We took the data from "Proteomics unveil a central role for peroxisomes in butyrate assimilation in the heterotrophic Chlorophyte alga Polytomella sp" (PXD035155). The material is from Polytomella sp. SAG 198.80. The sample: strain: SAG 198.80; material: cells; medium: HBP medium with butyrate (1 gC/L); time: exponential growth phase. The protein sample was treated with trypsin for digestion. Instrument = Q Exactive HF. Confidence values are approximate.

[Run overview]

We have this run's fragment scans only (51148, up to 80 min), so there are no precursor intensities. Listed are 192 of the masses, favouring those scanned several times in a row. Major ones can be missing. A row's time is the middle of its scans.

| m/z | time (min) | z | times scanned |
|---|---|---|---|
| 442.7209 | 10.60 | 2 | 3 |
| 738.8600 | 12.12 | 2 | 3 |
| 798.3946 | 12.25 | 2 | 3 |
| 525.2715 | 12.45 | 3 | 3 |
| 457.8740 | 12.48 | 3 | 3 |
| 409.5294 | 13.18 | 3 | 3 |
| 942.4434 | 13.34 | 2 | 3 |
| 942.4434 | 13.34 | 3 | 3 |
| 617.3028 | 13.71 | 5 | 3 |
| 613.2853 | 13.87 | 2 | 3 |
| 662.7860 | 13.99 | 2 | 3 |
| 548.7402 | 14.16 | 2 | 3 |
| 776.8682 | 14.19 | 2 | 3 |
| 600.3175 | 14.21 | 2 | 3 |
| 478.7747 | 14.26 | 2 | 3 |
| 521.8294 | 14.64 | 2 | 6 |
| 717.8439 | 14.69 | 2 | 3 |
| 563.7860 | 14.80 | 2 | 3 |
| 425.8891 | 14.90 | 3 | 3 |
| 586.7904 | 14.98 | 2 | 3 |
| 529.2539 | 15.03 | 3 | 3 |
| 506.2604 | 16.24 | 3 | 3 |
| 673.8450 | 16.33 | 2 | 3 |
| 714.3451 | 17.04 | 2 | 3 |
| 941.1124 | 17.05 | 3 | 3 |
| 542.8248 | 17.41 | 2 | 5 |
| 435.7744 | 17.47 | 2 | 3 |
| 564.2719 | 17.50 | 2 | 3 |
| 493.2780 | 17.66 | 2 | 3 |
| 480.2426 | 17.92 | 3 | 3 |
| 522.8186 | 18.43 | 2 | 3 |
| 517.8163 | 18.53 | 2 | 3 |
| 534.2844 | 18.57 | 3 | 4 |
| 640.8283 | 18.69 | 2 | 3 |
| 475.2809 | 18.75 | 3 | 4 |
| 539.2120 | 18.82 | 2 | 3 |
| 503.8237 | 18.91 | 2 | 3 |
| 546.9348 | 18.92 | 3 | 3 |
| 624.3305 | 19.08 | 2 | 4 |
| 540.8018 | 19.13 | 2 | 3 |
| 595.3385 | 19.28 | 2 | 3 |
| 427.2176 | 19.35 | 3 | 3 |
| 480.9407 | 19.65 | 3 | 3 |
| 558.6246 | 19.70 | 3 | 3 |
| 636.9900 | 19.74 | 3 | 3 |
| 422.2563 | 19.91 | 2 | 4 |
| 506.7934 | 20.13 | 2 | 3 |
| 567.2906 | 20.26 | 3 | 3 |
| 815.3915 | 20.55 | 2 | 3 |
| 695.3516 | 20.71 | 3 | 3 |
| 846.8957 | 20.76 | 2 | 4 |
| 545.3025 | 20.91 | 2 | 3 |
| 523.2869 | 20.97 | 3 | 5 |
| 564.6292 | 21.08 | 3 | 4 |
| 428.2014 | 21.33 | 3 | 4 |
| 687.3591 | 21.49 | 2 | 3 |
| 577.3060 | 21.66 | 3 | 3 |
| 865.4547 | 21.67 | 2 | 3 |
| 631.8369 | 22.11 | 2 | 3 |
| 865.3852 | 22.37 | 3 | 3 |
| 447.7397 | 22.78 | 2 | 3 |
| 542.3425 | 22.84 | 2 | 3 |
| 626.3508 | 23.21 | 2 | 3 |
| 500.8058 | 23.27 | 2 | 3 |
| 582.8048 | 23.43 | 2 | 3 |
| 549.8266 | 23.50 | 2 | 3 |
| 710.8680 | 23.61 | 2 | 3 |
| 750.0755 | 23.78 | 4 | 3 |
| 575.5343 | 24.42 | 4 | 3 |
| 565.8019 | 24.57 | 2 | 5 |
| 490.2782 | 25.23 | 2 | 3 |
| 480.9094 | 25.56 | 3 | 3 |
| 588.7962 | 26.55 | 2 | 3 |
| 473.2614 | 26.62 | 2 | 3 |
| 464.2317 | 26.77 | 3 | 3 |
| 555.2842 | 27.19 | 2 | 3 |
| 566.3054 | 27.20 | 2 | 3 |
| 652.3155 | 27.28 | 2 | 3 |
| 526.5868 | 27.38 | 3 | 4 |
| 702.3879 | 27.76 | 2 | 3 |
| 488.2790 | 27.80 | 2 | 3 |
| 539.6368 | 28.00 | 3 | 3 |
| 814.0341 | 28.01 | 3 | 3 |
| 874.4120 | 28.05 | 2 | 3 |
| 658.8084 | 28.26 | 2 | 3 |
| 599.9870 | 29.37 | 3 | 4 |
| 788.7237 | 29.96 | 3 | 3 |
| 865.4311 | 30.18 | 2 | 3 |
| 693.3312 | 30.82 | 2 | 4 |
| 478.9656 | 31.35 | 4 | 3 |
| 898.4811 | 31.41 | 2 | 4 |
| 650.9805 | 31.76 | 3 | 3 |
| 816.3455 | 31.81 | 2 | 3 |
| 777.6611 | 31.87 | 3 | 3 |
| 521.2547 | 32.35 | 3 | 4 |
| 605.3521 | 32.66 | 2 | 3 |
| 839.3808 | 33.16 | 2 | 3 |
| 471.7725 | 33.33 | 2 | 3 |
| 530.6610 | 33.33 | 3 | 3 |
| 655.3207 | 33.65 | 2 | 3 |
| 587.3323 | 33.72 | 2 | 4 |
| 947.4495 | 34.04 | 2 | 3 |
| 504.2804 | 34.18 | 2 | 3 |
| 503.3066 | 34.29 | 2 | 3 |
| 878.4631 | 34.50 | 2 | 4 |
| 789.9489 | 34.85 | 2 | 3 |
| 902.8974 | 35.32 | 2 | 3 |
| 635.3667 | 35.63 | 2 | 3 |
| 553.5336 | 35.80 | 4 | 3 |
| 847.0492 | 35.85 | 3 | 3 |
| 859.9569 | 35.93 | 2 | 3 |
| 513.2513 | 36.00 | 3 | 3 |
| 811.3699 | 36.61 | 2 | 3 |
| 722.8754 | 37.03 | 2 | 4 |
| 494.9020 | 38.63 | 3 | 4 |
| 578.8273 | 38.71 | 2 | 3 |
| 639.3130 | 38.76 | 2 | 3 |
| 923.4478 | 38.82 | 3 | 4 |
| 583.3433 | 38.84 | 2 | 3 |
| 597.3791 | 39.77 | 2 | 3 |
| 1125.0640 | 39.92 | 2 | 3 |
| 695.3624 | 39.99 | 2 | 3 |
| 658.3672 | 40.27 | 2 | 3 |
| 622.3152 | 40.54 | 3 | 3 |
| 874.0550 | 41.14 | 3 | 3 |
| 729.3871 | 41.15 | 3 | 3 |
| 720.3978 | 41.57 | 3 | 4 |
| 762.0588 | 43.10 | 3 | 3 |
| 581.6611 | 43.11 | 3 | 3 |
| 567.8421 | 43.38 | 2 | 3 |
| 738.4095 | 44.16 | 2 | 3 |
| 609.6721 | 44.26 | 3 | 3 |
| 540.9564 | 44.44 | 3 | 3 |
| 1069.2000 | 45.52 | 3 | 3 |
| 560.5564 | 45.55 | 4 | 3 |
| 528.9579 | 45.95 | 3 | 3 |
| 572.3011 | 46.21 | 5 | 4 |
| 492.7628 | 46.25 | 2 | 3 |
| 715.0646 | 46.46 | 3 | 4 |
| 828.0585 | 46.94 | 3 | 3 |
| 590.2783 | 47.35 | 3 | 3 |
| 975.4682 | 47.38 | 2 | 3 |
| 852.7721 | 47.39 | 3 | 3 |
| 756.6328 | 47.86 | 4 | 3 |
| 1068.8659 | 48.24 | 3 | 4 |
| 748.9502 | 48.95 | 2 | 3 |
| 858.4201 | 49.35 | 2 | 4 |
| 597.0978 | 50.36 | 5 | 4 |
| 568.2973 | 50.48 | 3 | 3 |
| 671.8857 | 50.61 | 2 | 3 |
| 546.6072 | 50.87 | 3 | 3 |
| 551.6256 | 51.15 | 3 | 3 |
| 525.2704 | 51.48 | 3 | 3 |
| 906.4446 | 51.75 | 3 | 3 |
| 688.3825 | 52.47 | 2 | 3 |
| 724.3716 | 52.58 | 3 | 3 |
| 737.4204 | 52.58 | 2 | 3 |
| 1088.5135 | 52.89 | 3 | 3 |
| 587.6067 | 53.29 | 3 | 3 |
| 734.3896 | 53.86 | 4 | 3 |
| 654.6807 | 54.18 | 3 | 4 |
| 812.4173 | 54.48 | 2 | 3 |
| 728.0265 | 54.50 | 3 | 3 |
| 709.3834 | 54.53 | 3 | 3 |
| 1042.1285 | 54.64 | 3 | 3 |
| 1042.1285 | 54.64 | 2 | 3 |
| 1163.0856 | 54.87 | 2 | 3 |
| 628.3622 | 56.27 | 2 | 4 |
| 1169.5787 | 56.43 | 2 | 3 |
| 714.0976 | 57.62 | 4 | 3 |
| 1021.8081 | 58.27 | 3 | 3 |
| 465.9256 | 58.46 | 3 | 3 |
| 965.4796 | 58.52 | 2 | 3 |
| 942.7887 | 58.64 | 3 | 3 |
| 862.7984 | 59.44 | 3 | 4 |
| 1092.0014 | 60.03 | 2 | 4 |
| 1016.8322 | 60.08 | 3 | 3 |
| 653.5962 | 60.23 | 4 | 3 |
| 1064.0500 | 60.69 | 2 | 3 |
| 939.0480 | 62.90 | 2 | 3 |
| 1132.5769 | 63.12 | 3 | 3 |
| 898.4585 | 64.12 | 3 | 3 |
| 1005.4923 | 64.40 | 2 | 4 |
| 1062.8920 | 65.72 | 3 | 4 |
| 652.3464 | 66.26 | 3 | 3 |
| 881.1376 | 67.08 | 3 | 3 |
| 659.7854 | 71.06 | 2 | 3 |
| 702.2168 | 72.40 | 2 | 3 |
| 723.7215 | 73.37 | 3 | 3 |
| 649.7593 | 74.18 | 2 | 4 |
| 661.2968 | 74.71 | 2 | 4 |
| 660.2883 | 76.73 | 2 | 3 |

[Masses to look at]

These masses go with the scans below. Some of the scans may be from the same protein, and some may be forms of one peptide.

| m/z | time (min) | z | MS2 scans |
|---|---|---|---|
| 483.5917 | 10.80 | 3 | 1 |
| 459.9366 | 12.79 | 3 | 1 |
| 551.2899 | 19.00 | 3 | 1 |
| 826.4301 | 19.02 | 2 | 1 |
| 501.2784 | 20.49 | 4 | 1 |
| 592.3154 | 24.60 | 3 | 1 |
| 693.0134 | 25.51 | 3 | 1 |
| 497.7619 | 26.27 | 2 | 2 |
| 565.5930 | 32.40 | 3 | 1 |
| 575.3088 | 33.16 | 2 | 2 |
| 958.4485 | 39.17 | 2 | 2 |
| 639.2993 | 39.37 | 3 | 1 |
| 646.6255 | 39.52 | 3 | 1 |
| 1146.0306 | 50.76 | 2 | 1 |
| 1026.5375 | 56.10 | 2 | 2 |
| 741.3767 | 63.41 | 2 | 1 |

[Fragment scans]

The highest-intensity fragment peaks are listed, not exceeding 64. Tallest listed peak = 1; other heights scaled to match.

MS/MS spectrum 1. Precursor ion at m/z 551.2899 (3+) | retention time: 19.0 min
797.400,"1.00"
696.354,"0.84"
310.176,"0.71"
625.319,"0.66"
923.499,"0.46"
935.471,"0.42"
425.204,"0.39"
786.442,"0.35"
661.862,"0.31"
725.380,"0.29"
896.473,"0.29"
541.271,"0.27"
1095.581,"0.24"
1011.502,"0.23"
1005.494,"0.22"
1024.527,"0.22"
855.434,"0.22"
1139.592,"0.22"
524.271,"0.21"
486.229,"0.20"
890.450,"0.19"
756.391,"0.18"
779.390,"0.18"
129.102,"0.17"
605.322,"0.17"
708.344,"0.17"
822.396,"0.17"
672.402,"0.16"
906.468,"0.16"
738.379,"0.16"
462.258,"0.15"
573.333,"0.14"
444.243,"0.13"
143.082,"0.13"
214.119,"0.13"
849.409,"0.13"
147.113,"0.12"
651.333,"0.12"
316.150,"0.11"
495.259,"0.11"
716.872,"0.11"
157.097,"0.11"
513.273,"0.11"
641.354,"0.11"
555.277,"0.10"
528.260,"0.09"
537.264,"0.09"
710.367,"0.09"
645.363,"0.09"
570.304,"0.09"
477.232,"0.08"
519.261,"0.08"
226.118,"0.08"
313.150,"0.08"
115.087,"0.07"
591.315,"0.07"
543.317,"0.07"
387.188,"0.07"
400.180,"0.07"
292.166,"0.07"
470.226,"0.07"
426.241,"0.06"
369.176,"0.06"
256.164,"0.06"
Rank 1: SPQSLKDVTATVDYK, 99%
Protein: Uncharacterized protein (PPAR00522_LOCUS17673, A0A7S0VB51, Polytomella parva)
Labelled peaks:
- y1, 147.11
- y2, 310.18
- y3, 425.20
- y4, 524.27
- y5, 625.32
- y6, 696.35
- y7, 797.40
- y8, 896.47
- y9, 1011.50
- y10, 1139.59
- y10++, 570.30
- b3, 313.15
- b4, 400.18
- b5, 513.27
- b6, 641.35
- b7, 756.39
- y1-H2O, 129.10
- y2-H2O, 292.17
- y7-H2O, 779.39
- y13-H2O++, 725.38
- b5-H2O, 495.26
- b7-H2O, 738.38
- b12-H2O++, 605.32
- a2, 157.10
- internal PQ, 226.12
- internal DVT, 316.15
- internal DVTA, 387.19
- internal SLKD, 444.24

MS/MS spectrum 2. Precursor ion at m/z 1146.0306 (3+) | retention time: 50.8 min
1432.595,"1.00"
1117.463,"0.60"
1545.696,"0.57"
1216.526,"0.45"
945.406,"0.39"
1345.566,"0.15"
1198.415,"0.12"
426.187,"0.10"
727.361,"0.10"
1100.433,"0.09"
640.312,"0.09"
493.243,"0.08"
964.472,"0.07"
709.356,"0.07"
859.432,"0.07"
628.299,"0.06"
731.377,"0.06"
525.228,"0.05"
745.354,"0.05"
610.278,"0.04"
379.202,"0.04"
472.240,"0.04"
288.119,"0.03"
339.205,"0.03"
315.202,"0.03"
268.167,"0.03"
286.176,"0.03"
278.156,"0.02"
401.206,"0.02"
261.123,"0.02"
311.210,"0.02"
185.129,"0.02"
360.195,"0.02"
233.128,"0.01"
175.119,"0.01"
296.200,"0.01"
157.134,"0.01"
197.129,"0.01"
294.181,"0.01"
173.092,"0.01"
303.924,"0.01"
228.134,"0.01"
Rank 1: unassigned

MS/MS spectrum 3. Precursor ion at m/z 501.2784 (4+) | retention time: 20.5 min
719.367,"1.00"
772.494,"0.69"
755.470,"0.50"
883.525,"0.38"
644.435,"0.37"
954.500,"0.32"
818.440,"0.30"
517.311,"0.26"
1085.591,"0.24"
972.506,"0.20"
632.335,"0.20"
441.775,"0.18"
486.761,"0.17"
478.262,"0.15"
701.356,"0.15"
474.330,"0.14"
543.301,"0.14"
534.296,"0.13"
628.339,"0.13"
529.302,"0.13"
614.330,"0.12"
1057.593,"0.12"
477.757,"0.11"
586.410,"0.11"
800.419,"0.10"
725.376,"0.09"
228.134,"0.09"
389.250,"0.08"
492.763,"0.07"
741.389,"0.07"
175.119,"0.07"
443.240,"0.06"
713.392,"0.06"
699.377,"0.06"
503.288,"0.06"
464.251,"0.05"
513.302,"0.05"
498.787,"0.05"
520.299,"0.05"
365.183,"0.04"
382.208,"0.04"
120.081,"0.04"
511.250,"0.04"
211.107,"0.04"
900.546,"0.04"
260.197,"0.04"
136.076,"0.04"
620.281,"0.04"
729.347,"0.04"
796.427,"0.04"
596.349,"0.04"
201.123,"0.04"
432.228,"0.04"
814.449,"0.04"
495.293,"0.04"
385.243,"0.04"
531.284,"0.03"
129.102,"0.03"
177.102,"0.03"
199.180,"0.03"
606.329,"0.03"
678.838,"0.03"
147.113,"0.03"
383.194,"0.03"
Rank 1: VKRDDVTASLVVSDQTLR, 99%
Protein: Uncharacterized protein (PPAR00522_LOCUS17673, A0A7S0VB51, Polytomella parva)
Labelled peaks:
- y1, 175.12
- y3, 389.25
- y4, 517.31
- y5, 632.34
- y6, 719.37
- y7, 818.44
- b5, 614.33
- b6, 713.39
- b7, 814.45
- b8++, 443.24
- b9, 972.51
- b9++, 486.76
- b10, 1085.59
- b10++, 543.30
- y6-H2O, 701.36
- y7-H2O, 800.42
- b7-H2O, 796.43
- b9-H2O, 954.50
- b9-H2O++, 477.76
- b10-H2O++, 534.30
- a10, 1057.59
- internal VT, 201.12
Another precursor seems to contribute: VQQGITLIK [z=2] - y1 147.11, b2 228.13, y2 260.20, y4 474.33, y6 644.44, y7 772.49, y8 900.55

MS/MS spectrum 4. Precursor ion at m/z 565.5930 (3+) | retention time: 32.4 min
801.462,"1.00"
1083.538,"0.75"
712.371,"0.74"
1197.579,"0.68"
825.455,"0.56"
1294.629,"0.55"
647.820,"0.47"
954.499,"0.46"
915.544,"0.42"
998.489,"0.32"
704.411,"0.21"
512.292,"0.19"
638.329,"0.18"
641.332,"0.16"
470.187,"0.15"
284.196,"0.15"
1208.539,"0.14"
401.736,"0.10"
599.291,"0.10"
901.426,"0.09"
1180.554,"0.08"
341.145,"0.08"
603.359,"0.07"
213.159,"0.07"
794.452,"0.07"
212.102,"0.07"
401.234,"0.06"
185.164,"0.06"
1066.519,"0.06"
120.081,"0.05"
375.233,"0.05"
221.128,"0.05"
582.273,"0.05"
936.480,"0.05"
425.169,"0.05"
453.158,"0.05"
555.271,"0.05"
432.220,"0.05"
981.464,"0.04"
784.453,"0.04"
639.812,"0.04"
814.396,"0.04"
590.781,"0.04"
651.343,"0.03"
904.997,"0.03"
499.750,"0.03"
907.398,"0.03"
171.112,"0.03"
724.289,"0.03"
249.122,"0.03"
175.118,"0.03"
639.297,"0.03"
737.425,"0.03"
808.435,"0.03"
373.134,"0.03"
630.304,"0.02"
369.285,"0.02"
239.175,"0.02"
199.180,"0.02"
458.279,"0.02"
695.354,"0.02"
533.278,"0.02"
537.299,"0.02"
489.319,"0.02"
Rank 1: DGFTFEPSYNFDKK, 90%
Protein: Uncharacterized protein (PPAR00522_LOCUS17673, A0A7S0VB51, Polytomella parva)
Labelled peaks:
- y4, 537.30
- y5, 651.34
- y6, 814.40
- y7, 901.43
- y8, 998.49
- y8++, 499.75
- y8-NH3, 981.46
- y9-H2O++, 555.27
- immonium F, 120.08
Another precursor seems to contribute: LGLIPNEEIAEHSLR [z=3] - b2 171.11, y1 175.12, b3 284.20, y3 375.23, y4 512.29, y5 641.33, y6 712.37, y7 825.46, y8 954.50, y9 1083.54, y10 1197.58, y11 1294.63

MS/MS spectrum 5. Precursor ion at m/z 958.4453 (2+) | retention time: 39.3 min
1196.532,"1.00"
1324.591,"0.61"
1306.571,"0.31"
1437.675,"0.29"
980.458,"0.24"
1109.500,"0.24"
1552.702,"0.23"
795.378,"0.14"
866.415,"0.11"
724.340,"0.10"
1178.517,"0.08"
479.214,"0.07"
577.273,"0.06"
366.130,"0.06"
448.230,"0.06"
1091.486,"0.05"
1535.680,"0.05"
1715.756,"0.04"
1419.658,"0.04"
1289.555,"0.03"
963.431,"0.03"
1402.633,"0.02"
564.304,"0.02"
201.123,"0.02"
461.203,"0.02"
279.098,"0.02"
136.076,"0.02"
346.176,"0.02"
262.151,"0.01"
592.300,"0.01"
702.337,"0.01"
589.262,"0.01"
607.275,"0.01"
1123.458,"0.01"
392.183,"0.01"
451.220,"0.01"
Rank 1: LSYDLQSENAAFEWSR, 99%
Protein: Uncharacterized protein (PPAR00522_LOCUS17673, A0A7S0VB51, Polytomella parva)
Labelled peaks:
- y2, 262.15
- y3, 448.23
- y4, 577.27
- y5, 724.34
- y6, 795.38
- y7, 866.42
- y8, 980.46
- y9, 1109.50
- y10, 1196.53
- y11, 1324.59
- y12, 1437.68
- y13, 1552.70
- y14, 1715.76
- b2, 201.12
- b4, 479.21
- b5, 592.30
- y8-NH3, 963.43
- y9-H2O, 1091.49
- y10-H2O, 1178.52
- y11-H2O, 1306.57
- y12-H2O, 1419.66
- y13-NH3, 1535.68
- b3-H2O, 346.18
- b4-H2O, 461.20
- a4, 451.22
- a5, 564.30
- internal YD, 279.10
- internal SYD, 366.13
- internal YDL, 392.18
- immonium Y, 136.08

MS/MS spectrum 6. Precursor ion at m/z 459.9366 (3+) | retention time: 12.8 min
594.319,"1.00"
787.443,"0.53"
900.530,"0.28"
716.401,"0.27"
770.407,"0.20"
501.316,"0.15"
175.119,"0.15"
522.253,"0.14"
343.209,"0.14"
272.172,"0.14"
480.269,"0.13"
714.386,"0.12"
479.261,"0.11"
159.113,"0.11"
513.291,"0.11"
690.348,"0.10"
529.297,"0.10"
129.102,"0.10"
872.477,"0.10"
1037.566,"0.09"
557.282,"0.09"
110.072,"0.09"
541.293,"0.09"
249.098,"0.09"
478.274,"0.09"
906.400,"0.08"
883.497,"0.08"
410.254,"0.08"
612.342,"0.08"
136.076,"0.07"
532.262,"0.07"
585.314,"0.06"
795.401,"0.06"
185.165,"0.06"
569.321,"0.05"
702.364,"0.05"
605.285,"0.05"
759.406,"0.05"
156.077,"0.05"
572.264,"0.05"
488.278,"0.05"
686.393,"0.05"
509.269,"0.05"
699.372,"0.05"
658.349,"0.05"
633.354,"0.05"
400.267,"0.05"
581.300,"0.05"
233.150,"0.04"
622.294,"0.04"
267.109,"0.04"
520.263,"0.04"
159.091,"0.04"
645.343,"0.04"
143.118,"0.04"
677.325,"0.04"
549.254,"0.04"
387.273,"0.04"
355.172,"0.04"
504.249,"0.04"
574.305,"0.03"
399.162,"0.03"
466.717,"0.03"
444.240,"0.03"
Rank 1: LVQHIASQNVIR, 99%
Protein: RCC1-like domain-containing protein (PPAR00522_LOCUS13999, A0A7S0V757, Polytomella parva)
Labelled peaks:
- y1, 175.12
- y3, 387.27
- y4, 501.32
- y6, 716.40
- y7, 787.44
- y8, 900.53
- y9, 1037.57
- b4, 478.27
- y5-NH3, 612.34
- y6-NH3, 699.37
- y7-NH3, 770.41
- y8-NH3, 883.50
- a2, 185.17
- immonium H, 110.07

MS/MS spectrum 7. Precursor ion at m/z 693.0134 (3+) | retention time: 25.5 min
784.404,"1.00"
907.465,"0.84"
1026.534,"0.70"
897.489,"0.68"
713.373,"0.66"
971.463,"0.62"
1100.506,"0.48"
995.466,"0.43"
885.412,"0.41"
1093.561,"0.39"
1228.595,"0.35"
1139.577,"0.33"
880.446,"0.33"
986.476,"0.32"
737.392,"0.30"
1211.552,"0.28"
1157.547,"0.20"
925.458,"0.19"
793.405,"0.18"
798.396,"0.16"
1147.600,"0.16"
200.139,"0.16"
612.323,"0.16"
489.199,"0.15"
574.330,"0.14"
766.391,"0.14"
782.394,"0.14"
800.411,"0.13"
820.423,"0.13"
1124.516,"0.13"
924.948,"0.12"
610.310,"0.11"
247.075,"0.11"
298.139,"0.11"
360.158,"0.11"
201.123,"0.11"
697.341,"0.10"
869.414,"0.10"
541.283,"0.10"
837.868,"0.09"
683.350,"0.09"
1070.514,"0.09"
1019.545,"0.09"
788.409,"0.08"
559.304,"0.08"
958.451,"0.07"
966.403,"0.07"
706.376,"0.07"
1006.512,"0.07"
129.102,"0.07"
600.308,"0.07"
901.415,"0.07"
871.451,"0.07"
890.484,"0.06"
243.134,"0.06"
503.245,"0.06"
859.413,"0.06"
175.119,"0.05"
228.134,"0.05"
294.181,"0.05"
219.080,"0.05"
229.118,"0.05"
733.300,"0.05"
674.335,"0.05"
Rank 1: NLGTDFSLKNTSTSGSATFK with an M+1 precursor, 90%
Protein: Uncharacterized protein (PPAR00522_LOCUS17673, A0A7S0VB51, Polytomella parva)
Labelled peaks:
- y2, 294.18
- y6, 610.31
- y7, 697.34
- y8, 798.40
- y10, 986.48
- y11, 1100.51
- y12, 1228.60
- y15++, 788.41
- y18++, 924.95
- b2, 228.13
- y1-H2O, 129.10
- a2, 200.14

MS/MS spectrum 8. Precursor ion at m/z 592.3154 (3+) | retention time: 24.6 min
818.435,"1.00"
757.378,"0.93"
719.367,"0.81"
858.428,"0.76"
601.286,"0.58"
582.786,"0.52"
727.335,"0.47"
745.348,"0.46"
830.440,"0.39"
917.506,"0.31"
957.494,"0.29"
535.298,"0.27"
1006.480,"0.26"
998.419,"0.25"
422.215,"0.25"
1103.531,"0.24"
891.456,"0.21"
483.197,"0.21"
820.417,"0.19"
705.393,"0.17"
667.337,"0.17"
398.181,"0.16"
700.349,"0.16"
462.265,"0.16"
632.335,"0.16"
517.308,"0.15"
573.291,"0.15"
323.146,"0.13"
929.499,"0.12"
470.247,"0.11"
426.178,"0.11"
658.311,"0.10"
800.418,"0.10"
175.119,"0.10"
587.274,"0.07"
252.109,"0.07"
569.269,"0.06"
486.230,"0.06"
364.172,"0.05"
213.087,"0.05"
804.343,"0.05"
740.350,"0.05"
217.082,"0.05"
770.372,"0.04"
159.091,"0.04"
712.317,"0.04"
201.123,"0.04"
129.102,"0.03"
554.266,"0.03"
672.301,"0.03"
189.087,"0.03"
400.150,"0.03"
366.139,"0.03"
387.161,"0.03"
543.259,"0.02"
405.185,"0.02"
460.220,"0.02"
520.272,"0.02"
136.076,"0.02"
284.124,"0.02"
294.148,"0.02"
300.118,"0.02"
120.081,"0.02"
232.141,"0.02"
Against scan 3, the neutral mass is about 227.16 Da lighter. Shared peaks include that scan's y1, y4, y5, y6 and y7. Moved by the same mass: that scan's b5 to 387.16 (b3 here), b6 to 486.23 (b4 here), b7 to 587.27 (b5 here), b9 to 745.35 (b7 here), b10 to 858.43 (b8 here).
Rank 1: RDDVTASLVVSDQTLR, 99%
Protein: Uncharacterized protein (PPAR00522_LOCUS17673, A0A7S0VB51, Polytomella parva)
Labelled peaks:
- y1, 175.12
- y4, 517.31
- y5, 632.34
- y6, 719.37
- y7, 818.44
- y8, 917.51
- b3, 387.16
- b4, 486.23
- b5, 587.27
- b6, 658.31
- b7, 745.35
- b8, 858.43
- b9, 957.49
- y7-H2O, 800.42
- b5-H2O, 569.27
- b7-H2O, 727.34
- b7-H2O++, 364.17
- b9-H2O++, 470.25
- b10-NH3++, 520.27
- a8, 830.44
- a9, 929.50
- internal VT, 201.12

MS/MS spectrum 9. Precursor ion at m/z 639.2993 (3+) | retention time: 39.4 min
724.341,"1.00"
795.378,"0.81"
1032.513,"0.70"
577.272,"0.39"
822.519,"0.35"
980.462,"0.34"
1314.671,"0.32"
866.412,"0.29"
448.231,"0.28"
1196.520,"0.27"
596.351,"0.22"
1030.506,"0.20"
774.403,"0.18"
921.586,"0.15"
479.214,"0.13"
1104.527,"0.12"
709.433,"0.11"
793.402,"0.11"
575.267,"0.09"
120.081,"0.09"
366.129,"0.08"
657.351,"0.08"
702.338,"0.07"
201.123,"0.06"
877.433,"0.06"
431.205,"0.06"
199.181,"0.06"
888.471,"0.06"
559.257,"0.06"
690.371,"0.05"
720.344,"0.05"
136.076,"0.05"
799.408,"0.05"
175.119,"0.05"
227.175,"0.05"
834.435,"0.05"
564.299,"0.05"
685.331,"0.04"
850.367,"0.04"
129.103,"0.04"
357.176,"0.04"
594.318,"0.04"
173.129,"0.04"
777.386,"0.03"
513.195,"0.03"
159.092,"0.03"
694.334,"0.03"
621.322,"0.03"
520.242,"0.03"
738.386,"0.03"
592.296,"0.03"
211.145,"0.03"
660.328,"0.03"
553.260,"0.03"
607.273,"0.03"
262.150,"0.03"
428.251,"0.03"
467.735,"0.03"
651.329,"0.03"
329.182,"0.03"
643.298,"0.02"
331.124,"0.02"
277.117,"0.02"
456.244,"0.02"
The same neutral mass as scan 5, at another charge and at about the same time. Shared peaks include that scan's y2, y3, y4, y5, y6, y7, y8 and y10.
Rank 1: LSYDLQSENAAFEWSR, 99%
Protein: Uncharacterized protein (PPAR00522_LOCUS17673, A0A7S0VB51, Polytomella parva)
Labelled peaks:
- y1, 175.12
- y2, 262.15
- y3, 448.23
- y4, 577.27
- y5, 724.34
- y6, 795.38
- y7, 866.41
- y8, 980.46
- y10, 1196.52
- b2, 201.12
- b4, 479.21
- b5, 592.30
- y3-NH3, 431.21
- y4-H2O, 559.26
- b6-H2O, 702.34
- a2, 173.13
- a5, 564.30
- internal FE, 277.12
- internal LQS, 329.18
- internal SEN, 331.12
- internal DLQ, 357.18
- internal SYD, 366.13
- internal YDLQ, 520.24
- immonium F, 120.08
- immonium Y, 136.08
- immonium W, 159.09

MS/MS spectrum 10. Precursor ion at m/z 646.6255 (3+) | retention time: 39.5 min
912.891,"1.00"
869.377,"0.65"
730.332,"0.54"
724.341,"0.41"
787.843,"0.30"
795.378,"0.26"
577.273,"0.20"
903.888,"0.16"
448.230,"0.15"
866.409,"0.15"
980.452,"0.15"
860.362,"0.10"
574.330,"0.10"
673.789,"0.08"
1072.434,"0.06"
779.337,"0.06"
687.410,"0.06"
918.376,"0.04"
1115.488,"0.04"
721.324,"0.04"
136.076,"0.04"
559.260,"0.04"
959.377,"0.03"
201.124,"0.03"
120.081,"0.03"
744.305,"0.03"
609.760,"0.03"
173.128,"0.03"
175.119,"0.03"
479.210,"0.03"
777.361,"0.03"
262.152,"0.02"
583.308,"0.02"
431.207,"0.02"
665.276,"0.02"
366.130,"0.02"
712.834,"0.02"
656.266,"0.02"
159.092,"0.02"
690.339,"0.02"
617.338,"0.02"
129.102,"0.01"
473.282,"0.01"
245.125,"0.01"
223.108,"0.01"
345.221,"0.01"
Against scan 9, the neutral mass is about 21.98 Da heavier. Shared peaks include that scan's y1, y2, y3, y4, y5, y6, y7 and y8.
Rank 1: LSYDLQSENAAFEWSR, carrying a sodium ion in place of a proton (+21.982 Da) at an undetermined site, 90%
Protein: Uncharacterized protein (PPAR00522_LOCUS17673, A0A7S0VB51, Polytomella parva)
Labelled peaks:
- y1, 175.12
- y2, 262.15
- y3, 448.23
- y4, 577.27
- y5, 724.34
- y6, 795.38
- y7, 866.41
- y8, 980.45
- y10++, 609.76
- y11++, 673.79
- y12++, 730.33
- y13++, 787.84
- y14++, 869.38
- y15++, 912.89
- b2, 201.12
- b4, 479.21
- y2-NH3, 245.13
- y3-NH3, 431.21
- y4-H2O, 559.26
- y6-H2O, 777.36
- y11-NH3++, 665.28
- y12-H2O++, 721.32
- y13-NH3++, 779.34
- y14-H2O++, 860.36
- y15-H2O++, 903.89
- a2, 173.13
- internal SYD, 366.13
- immonium F, 120.08
- immonium Y, 136.08
- immonium W, 159.09

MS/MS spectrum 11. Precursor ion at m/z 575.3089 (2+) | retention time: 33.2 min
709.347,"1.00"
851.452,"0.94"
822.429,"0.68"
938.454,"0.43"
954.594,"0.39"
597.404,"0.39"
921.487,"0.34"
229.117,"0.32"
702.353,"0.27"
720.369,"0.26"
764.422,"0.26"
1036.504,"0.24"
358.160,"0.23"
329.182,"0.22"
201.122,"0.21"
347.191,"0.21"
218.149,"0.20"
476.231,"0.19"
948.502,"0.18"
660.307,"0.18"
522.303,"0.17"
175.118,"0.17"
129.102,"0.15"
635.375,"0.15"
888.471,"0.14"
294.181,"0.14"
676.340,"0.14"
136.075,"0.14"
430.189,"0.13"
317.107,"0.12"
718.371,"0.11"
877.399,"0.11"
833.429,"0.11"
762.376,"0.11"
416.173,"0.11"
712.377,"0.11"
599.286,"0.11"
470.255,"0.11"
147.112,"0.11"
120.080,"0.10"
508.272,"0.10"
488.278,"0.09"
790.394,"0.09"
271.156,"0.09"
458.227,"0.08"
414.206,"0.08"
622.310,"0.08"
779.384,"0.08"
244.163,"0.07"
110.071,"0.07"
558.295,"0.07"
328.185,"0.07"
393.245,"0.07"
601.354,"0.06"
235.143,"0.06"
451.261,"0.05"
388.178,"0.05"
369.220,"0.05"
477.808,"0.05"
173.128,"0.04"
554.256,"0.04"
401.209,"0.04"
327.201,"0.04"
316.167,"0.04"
Rank 1: no confident match

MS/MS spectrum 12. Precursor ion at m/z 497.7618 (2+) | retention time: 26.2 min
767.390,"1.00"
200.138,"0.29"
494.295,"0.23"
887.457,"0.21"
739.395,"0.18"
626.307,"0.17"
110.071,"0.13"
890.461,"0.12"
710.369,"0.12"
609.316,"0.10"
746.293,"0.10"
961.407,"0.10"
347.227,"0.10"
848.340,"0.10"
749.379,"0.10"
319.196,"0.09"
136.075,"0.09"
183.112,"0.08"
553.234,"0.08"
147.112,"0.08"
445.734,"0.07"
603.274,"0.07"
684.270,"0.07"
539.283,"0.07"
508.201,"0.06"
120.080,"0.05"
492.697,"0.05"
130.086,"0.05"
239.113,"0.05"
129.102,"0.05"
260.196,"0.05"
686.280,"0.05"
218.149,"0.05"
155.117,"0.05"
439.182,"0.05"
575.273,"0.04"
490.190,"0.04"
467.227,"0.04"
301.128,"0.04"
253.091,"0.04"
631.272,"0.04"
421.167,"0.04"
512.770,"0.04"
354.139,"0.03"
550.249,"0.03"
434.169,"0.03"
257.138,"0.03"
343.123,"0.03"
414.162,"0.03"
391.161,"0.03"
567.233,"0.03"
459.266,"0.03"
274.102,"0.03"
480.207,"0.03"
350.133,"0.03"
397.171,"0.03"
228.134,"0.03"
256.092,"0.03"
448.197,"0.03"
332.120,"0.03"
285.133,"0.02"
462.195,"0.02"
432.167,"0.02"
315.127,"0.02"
Rank 1: NLGTDFSLK, 99%
Protein: Uncharacterized protein (PPAR00522_LOCUS17673, A0A7S0VB51, Polytomella parva)
Labelled peaks:
- y1, 147.11
- y2, 260.20
- y3, 347.23
- y4, 494.30
- y5, 609.32
- y6, 710.37
- y7, 767.39
- b2, 228.13
- y1-H2O, 129.10
- y1-NH3, 130.09
- y7-H2O, 749.38
- b6-NH3, 631.27
- a2, 200.14
- internal GTD-H2O, 256.09
- internal GTD, 274.10
- internal DFS-H2O, 332.12
- internal DFS, 350.13
- internal GTDF, 421.17
- immonium F, 120.08

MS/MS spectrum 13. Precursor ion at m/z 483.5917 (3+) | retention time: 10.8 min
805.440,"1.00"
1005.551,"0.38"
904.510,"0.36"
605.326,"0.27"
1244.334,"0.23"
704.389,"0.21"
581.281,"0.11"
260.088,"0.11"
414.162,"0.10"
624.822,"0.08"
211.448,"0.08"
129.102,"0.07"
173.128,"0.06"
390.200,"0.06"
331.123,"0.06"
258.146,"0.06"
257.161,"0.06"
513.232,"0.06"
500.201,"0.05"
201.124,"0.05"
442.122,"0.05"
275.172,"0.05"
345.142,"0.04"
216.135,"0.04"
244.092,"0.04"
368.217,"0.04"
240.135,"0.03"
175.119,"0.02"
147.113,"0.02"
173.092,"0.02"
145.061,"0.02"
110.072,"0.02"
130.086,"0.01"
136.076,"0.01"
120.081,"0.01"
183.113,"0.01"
Rank 1: ISGDATVTVSKDQK, 99%
Protein: Uncharacterized protein (PPAR00522_LOCUS17673, A0A7S0VB51, Polytomella parva)
Labelled peaks:
- y1, 147.11
- y2, 275.17
- y3, 390.20
- y5, 605.33
- y6, 704.39
- y7, 805.44
- y8, 904.51
- y9, 1005.55
- y12++, 624.82
- b2, 201.12
- b3, 258.15
- y1-H2O, 129.10
- y1-NH3, 130.09
- y2-H2O, 257.16
- b2-H2O, 183.11
- b3-H2O, 240.14
- a2, 173.13
- internal SG, 145.06
- internal AT, 173.09
- internal SK, 216.14
- internal DQ, 244.09
- internal SGD, 260.09
- internal SGDA, 331.12
- internal GDAT, 345.14

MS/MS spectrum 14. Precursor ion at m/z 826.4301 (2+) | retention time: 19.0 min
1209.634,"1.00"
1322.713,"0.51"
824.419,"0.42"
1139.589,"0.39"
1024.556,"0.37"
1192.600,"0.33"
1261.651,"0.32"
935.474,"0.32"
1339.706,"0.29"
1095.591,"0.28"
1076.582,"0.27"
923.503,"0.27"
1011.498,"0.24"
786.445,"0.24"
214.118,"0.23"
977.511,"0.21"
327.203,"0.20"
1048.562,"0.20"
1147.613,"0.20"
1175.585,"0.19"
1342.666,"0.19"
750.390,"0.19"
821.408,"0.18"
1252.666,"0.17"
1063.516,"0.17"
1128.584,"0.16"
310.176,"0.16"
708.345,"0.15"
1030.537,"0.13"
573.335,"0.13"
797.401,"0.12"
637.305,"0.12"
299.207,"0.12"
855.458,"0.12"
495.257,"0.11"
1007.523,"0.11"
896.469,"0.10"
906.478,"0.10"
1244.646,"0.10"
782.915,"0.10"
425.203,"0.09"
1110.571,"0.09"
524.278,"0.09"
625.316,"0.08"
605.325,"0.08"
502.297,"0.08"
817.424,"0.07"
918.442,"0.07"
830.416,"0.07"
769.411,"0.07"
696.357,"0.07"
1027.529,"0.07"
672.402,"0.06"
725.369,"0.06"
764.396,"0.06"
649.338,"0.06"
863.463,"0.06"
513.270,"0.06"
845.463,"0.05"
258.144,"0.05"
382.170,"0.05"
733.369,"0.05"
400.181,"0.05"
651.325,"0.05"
The same neutral mass as scan 1, at another charge and at about the same time. Recurring here: that scan's y3, y4, y5, y6, y7, y8, y9 and y10.
Rank 1: SPQSLKDVTATVDYK, 99%
Protein: Uncharacterized protein (PPAR00522_LOCUS17673, A0A7S0VB51, Polytomella parva)
Labelled peaks:
- y2, 310.18
- y3, 425.20
- y4, 524.28
- y5, 625.32
- y6, 696.36
- y7, 797.40
- y8, 896.47
- y9, 1011.50
- y10, 1139.59
- y11, 1252.67
- y12, 1339.71
- y14++, 782.92
- b4, 400.18
- b5, 513.27
- b8, 855.46
- b10, 1027.53
- b11, 1128.58
- b13, 1342.67
- y13-H2O++, 725.37
- b4-H2O, 382.17
- b5-H2O, 495.26
- b11-H2O, 1110.57
- b12-H2O, 1209.63
- b12-H2O++, 605.33
- precursor-H2O++, 817.42

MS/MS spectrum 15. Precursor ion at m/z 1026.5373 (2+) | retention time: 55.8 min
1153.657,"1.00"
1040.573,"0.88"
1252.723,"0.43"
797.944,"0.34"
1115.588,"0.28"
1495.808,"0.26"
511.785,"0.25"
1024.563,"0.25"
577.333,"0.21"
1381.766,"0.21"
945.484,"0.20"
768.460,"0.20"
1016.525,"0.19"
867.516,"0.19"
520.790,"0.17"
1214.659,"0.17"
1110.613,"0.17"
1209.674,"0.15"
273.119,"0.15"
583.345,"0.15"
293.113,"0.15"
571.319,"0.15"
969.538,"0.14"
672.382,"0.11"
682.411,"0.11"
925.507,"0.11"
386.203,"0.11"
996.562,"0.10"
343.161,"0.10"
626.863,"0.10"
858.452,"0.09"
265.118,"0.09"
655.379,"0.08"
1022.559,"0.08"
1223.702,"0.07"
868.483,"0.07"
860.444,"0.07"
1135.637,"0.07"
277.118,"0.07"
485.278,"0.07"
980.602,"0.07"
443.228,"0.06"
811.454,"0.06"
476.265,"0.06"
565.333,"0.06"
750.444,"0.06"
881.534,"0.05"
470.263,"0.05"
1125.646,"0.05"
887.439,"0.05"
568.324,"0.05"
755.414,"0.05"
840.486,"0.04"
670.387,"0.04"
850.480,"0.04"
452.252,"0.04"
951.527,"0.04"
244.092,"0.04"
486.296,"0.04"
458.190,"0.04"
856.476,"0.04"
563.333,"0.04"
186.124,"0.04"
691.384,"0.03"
Rank 1: SGQIGKPSITALVENVYEF, 99%
Protein: Uncharacterized protein (PPAR00522_LOCUS17673, A0A7S0VB51, Polytomella parva)
Labelled peaks:
- y3, 458.19
- b3, 273.12
- b4, 386.20
- b5, 443.23
- b6, 571.32
- b9, 868.48
- b10, 969.54
- b11, 1040.57
- b11++, 520.79
- b12, 1153.66
- b12++, 577.33
- b13, 1252.72
- b13++, 626.86
- b14, 1381.77
- b14++, 691.38
- b15, 1495.81
- b16++, 797.94
- y2-H2O, 277.12
- b9-H2O, 850.48
- b10-H2O, 951.53
- b10-H2O++, 476.27
- b11-H2O, 1022.56
- b11-H2O++, 511.79
- b12-H2O, 1135.64
- b12-H2O++, 568.32
- internal GK, 186.12
- internal EN, 244.09
- internal YE-CO, 265.12
- internal YE, 293.11
- internal VEN, 343.16
- internal PSITA, 470.26
- internal PSITAL, 583.35

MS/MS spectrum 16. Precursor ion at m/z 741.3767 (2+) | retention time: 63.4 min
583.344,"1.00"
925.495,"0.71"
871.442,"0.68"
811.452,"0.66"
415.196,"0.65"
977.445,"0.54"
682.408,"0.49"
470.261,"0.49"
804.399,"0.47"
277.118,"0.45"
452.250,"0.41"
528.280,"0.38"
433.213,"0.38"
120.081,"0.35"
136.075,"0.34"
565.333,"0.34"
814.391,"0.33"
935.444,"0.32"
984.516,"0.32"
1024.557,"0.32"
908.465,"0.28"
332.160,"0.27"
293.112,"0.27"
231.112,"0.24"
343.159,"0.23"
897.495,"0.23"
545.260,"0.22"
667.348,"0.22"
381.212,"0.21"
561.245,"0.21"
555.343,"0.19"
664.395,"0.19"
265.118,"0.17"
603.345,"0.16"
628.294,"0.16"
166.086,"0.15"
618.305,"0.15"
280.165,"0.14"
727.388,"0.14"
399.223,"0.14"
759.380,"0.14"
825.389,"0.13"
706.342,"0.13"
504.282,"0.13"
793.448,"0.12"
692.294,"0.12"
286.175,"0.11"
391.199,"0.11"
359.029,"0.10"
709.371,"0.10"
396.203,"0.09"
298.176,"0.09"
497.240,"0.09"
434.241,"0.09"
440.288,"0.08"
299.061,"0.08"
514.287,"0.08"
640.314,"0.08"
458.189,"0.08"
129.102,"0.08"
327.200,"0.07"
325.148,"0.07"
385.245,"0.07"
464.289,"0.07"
Compared with scan 15, the neutral mass is about 570.32 Da lighter. Recurring here: scan 15's y3. Moved by the same mass: scan 15's b10 to 399.22 (b4 here), b11 to 470.26 (b5 here), b12 to 583.34 (b6 here), b13 to 682.41 (b7 here), b14 to 811.45 (b8 here).
Rank 1: PSITALVENVYEF, 99%
Protein: Uncharacterized protein (PPAR00522_LOCUS17673, A0A7S0VB51, Polytomella parva)
Labelled peaks:
- y1, 166.09
- y3, 458.19
- b3, 298.18
- b4, 399.22
- b5, 470.26
- b6, 583.34
- b7, 682.41
- b8, 811.45
- b9, 925.50
- b10, 1024.56
- y2-H2O, 277.12
- b3-H2O, 280.17
- b4-H2O, 381.21
- b5-H2O, 452.25
- b6-H2O, 565.33
- b7-H2O, 664.40
- b8-H2O, 793.45
- b9-NH3, 908.47
- a9, 897.50
- internal YE-CO, 265.12
- internal ITA, 286.18
- internal YE, 293.11
- internal VEN-H2O, 325.15
- internal VEN, 343.16
- internal TALV, 385.25
- immonium F, 120.08
- immonium Y, 136.08

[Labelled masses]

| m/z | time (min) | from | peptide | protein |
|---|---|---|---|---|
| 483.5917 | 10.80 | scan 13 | ISGDATVTVSKDQK | Uncharacterized protein (A0A7S0VB51) |
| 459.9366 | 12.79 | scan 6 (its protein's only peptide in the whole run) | LVQHIASQNVIR | RCC1-like domain-containing protein (A0A7S0V757) (rests on one peptide) |
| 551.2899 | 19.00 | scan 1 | SPQSLKDVTATVDYK | Uncharacterized protein (A0A7S0VB51) |
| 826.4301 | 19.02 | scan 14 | SPQSLKDVTATVDYK | Uncharacterized protein (A0A7S0VB51) |
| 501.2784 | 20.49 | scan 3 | VKRDDVTASLVVSDQTLR | Uncharacterized protein (A0A7S0VB51) |
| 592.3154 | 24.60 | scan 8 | RDDVTASLVVSDQTLR | Uncharacterized protein (A0A7S0VB51) |
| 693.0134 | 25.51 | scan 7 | NLGTDFSLKNTSTSGSATFK with an M+1 precursor | Uncharacterized protein (A0A7S0VB51) |
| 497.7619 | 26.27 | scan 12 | NLGTDFSLK | Uncharacterized protein (A0A7S0VB51) |
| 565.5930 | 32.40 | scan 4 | DGFTFEPSYNFDKK | Uncharacterized protein (A0A7S0VB51) |
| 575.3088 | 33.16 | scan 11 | unknown | - |
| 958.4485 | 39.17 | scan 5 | LSYDLQSENAAFEWSR | Uncharacterized protein (A0A7S0VB51) |
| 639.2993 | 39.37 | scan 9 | LSYDLQSENAAFEWSR | Uncharacterized protein (A0A7S0VB51) |
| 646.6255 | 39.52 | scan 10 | LSYDLQSENAAFEWSR with a sodium ion in place of a proton (+21.982 Da); the site is not settled | Uncharacterized protein (A0A7S0VB51) |
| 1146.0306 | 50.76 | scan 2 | unknown | - |
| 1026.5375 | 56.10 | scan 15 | SGQIGKPSITALVENVYEF | Uncharacterized protein (A0A7S0VB51) |
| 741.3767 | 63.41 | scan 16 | PSITALVENVYEF | Uncharacterized protein (A0A7S0VB51) |

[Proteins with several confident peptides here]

- Scans 1, 3, 4, 5, 7, 8, 9, 10, 12, 13, 14, 15 and 16: 10 peptides of Uncharacterized protein (PPAR00522_LOCUS17673, A0A7S0VB51, Polytomella parva). These scans cover residues 16-68, 116-129, 149-162, 179-194 and 208-226 of its 226 residues.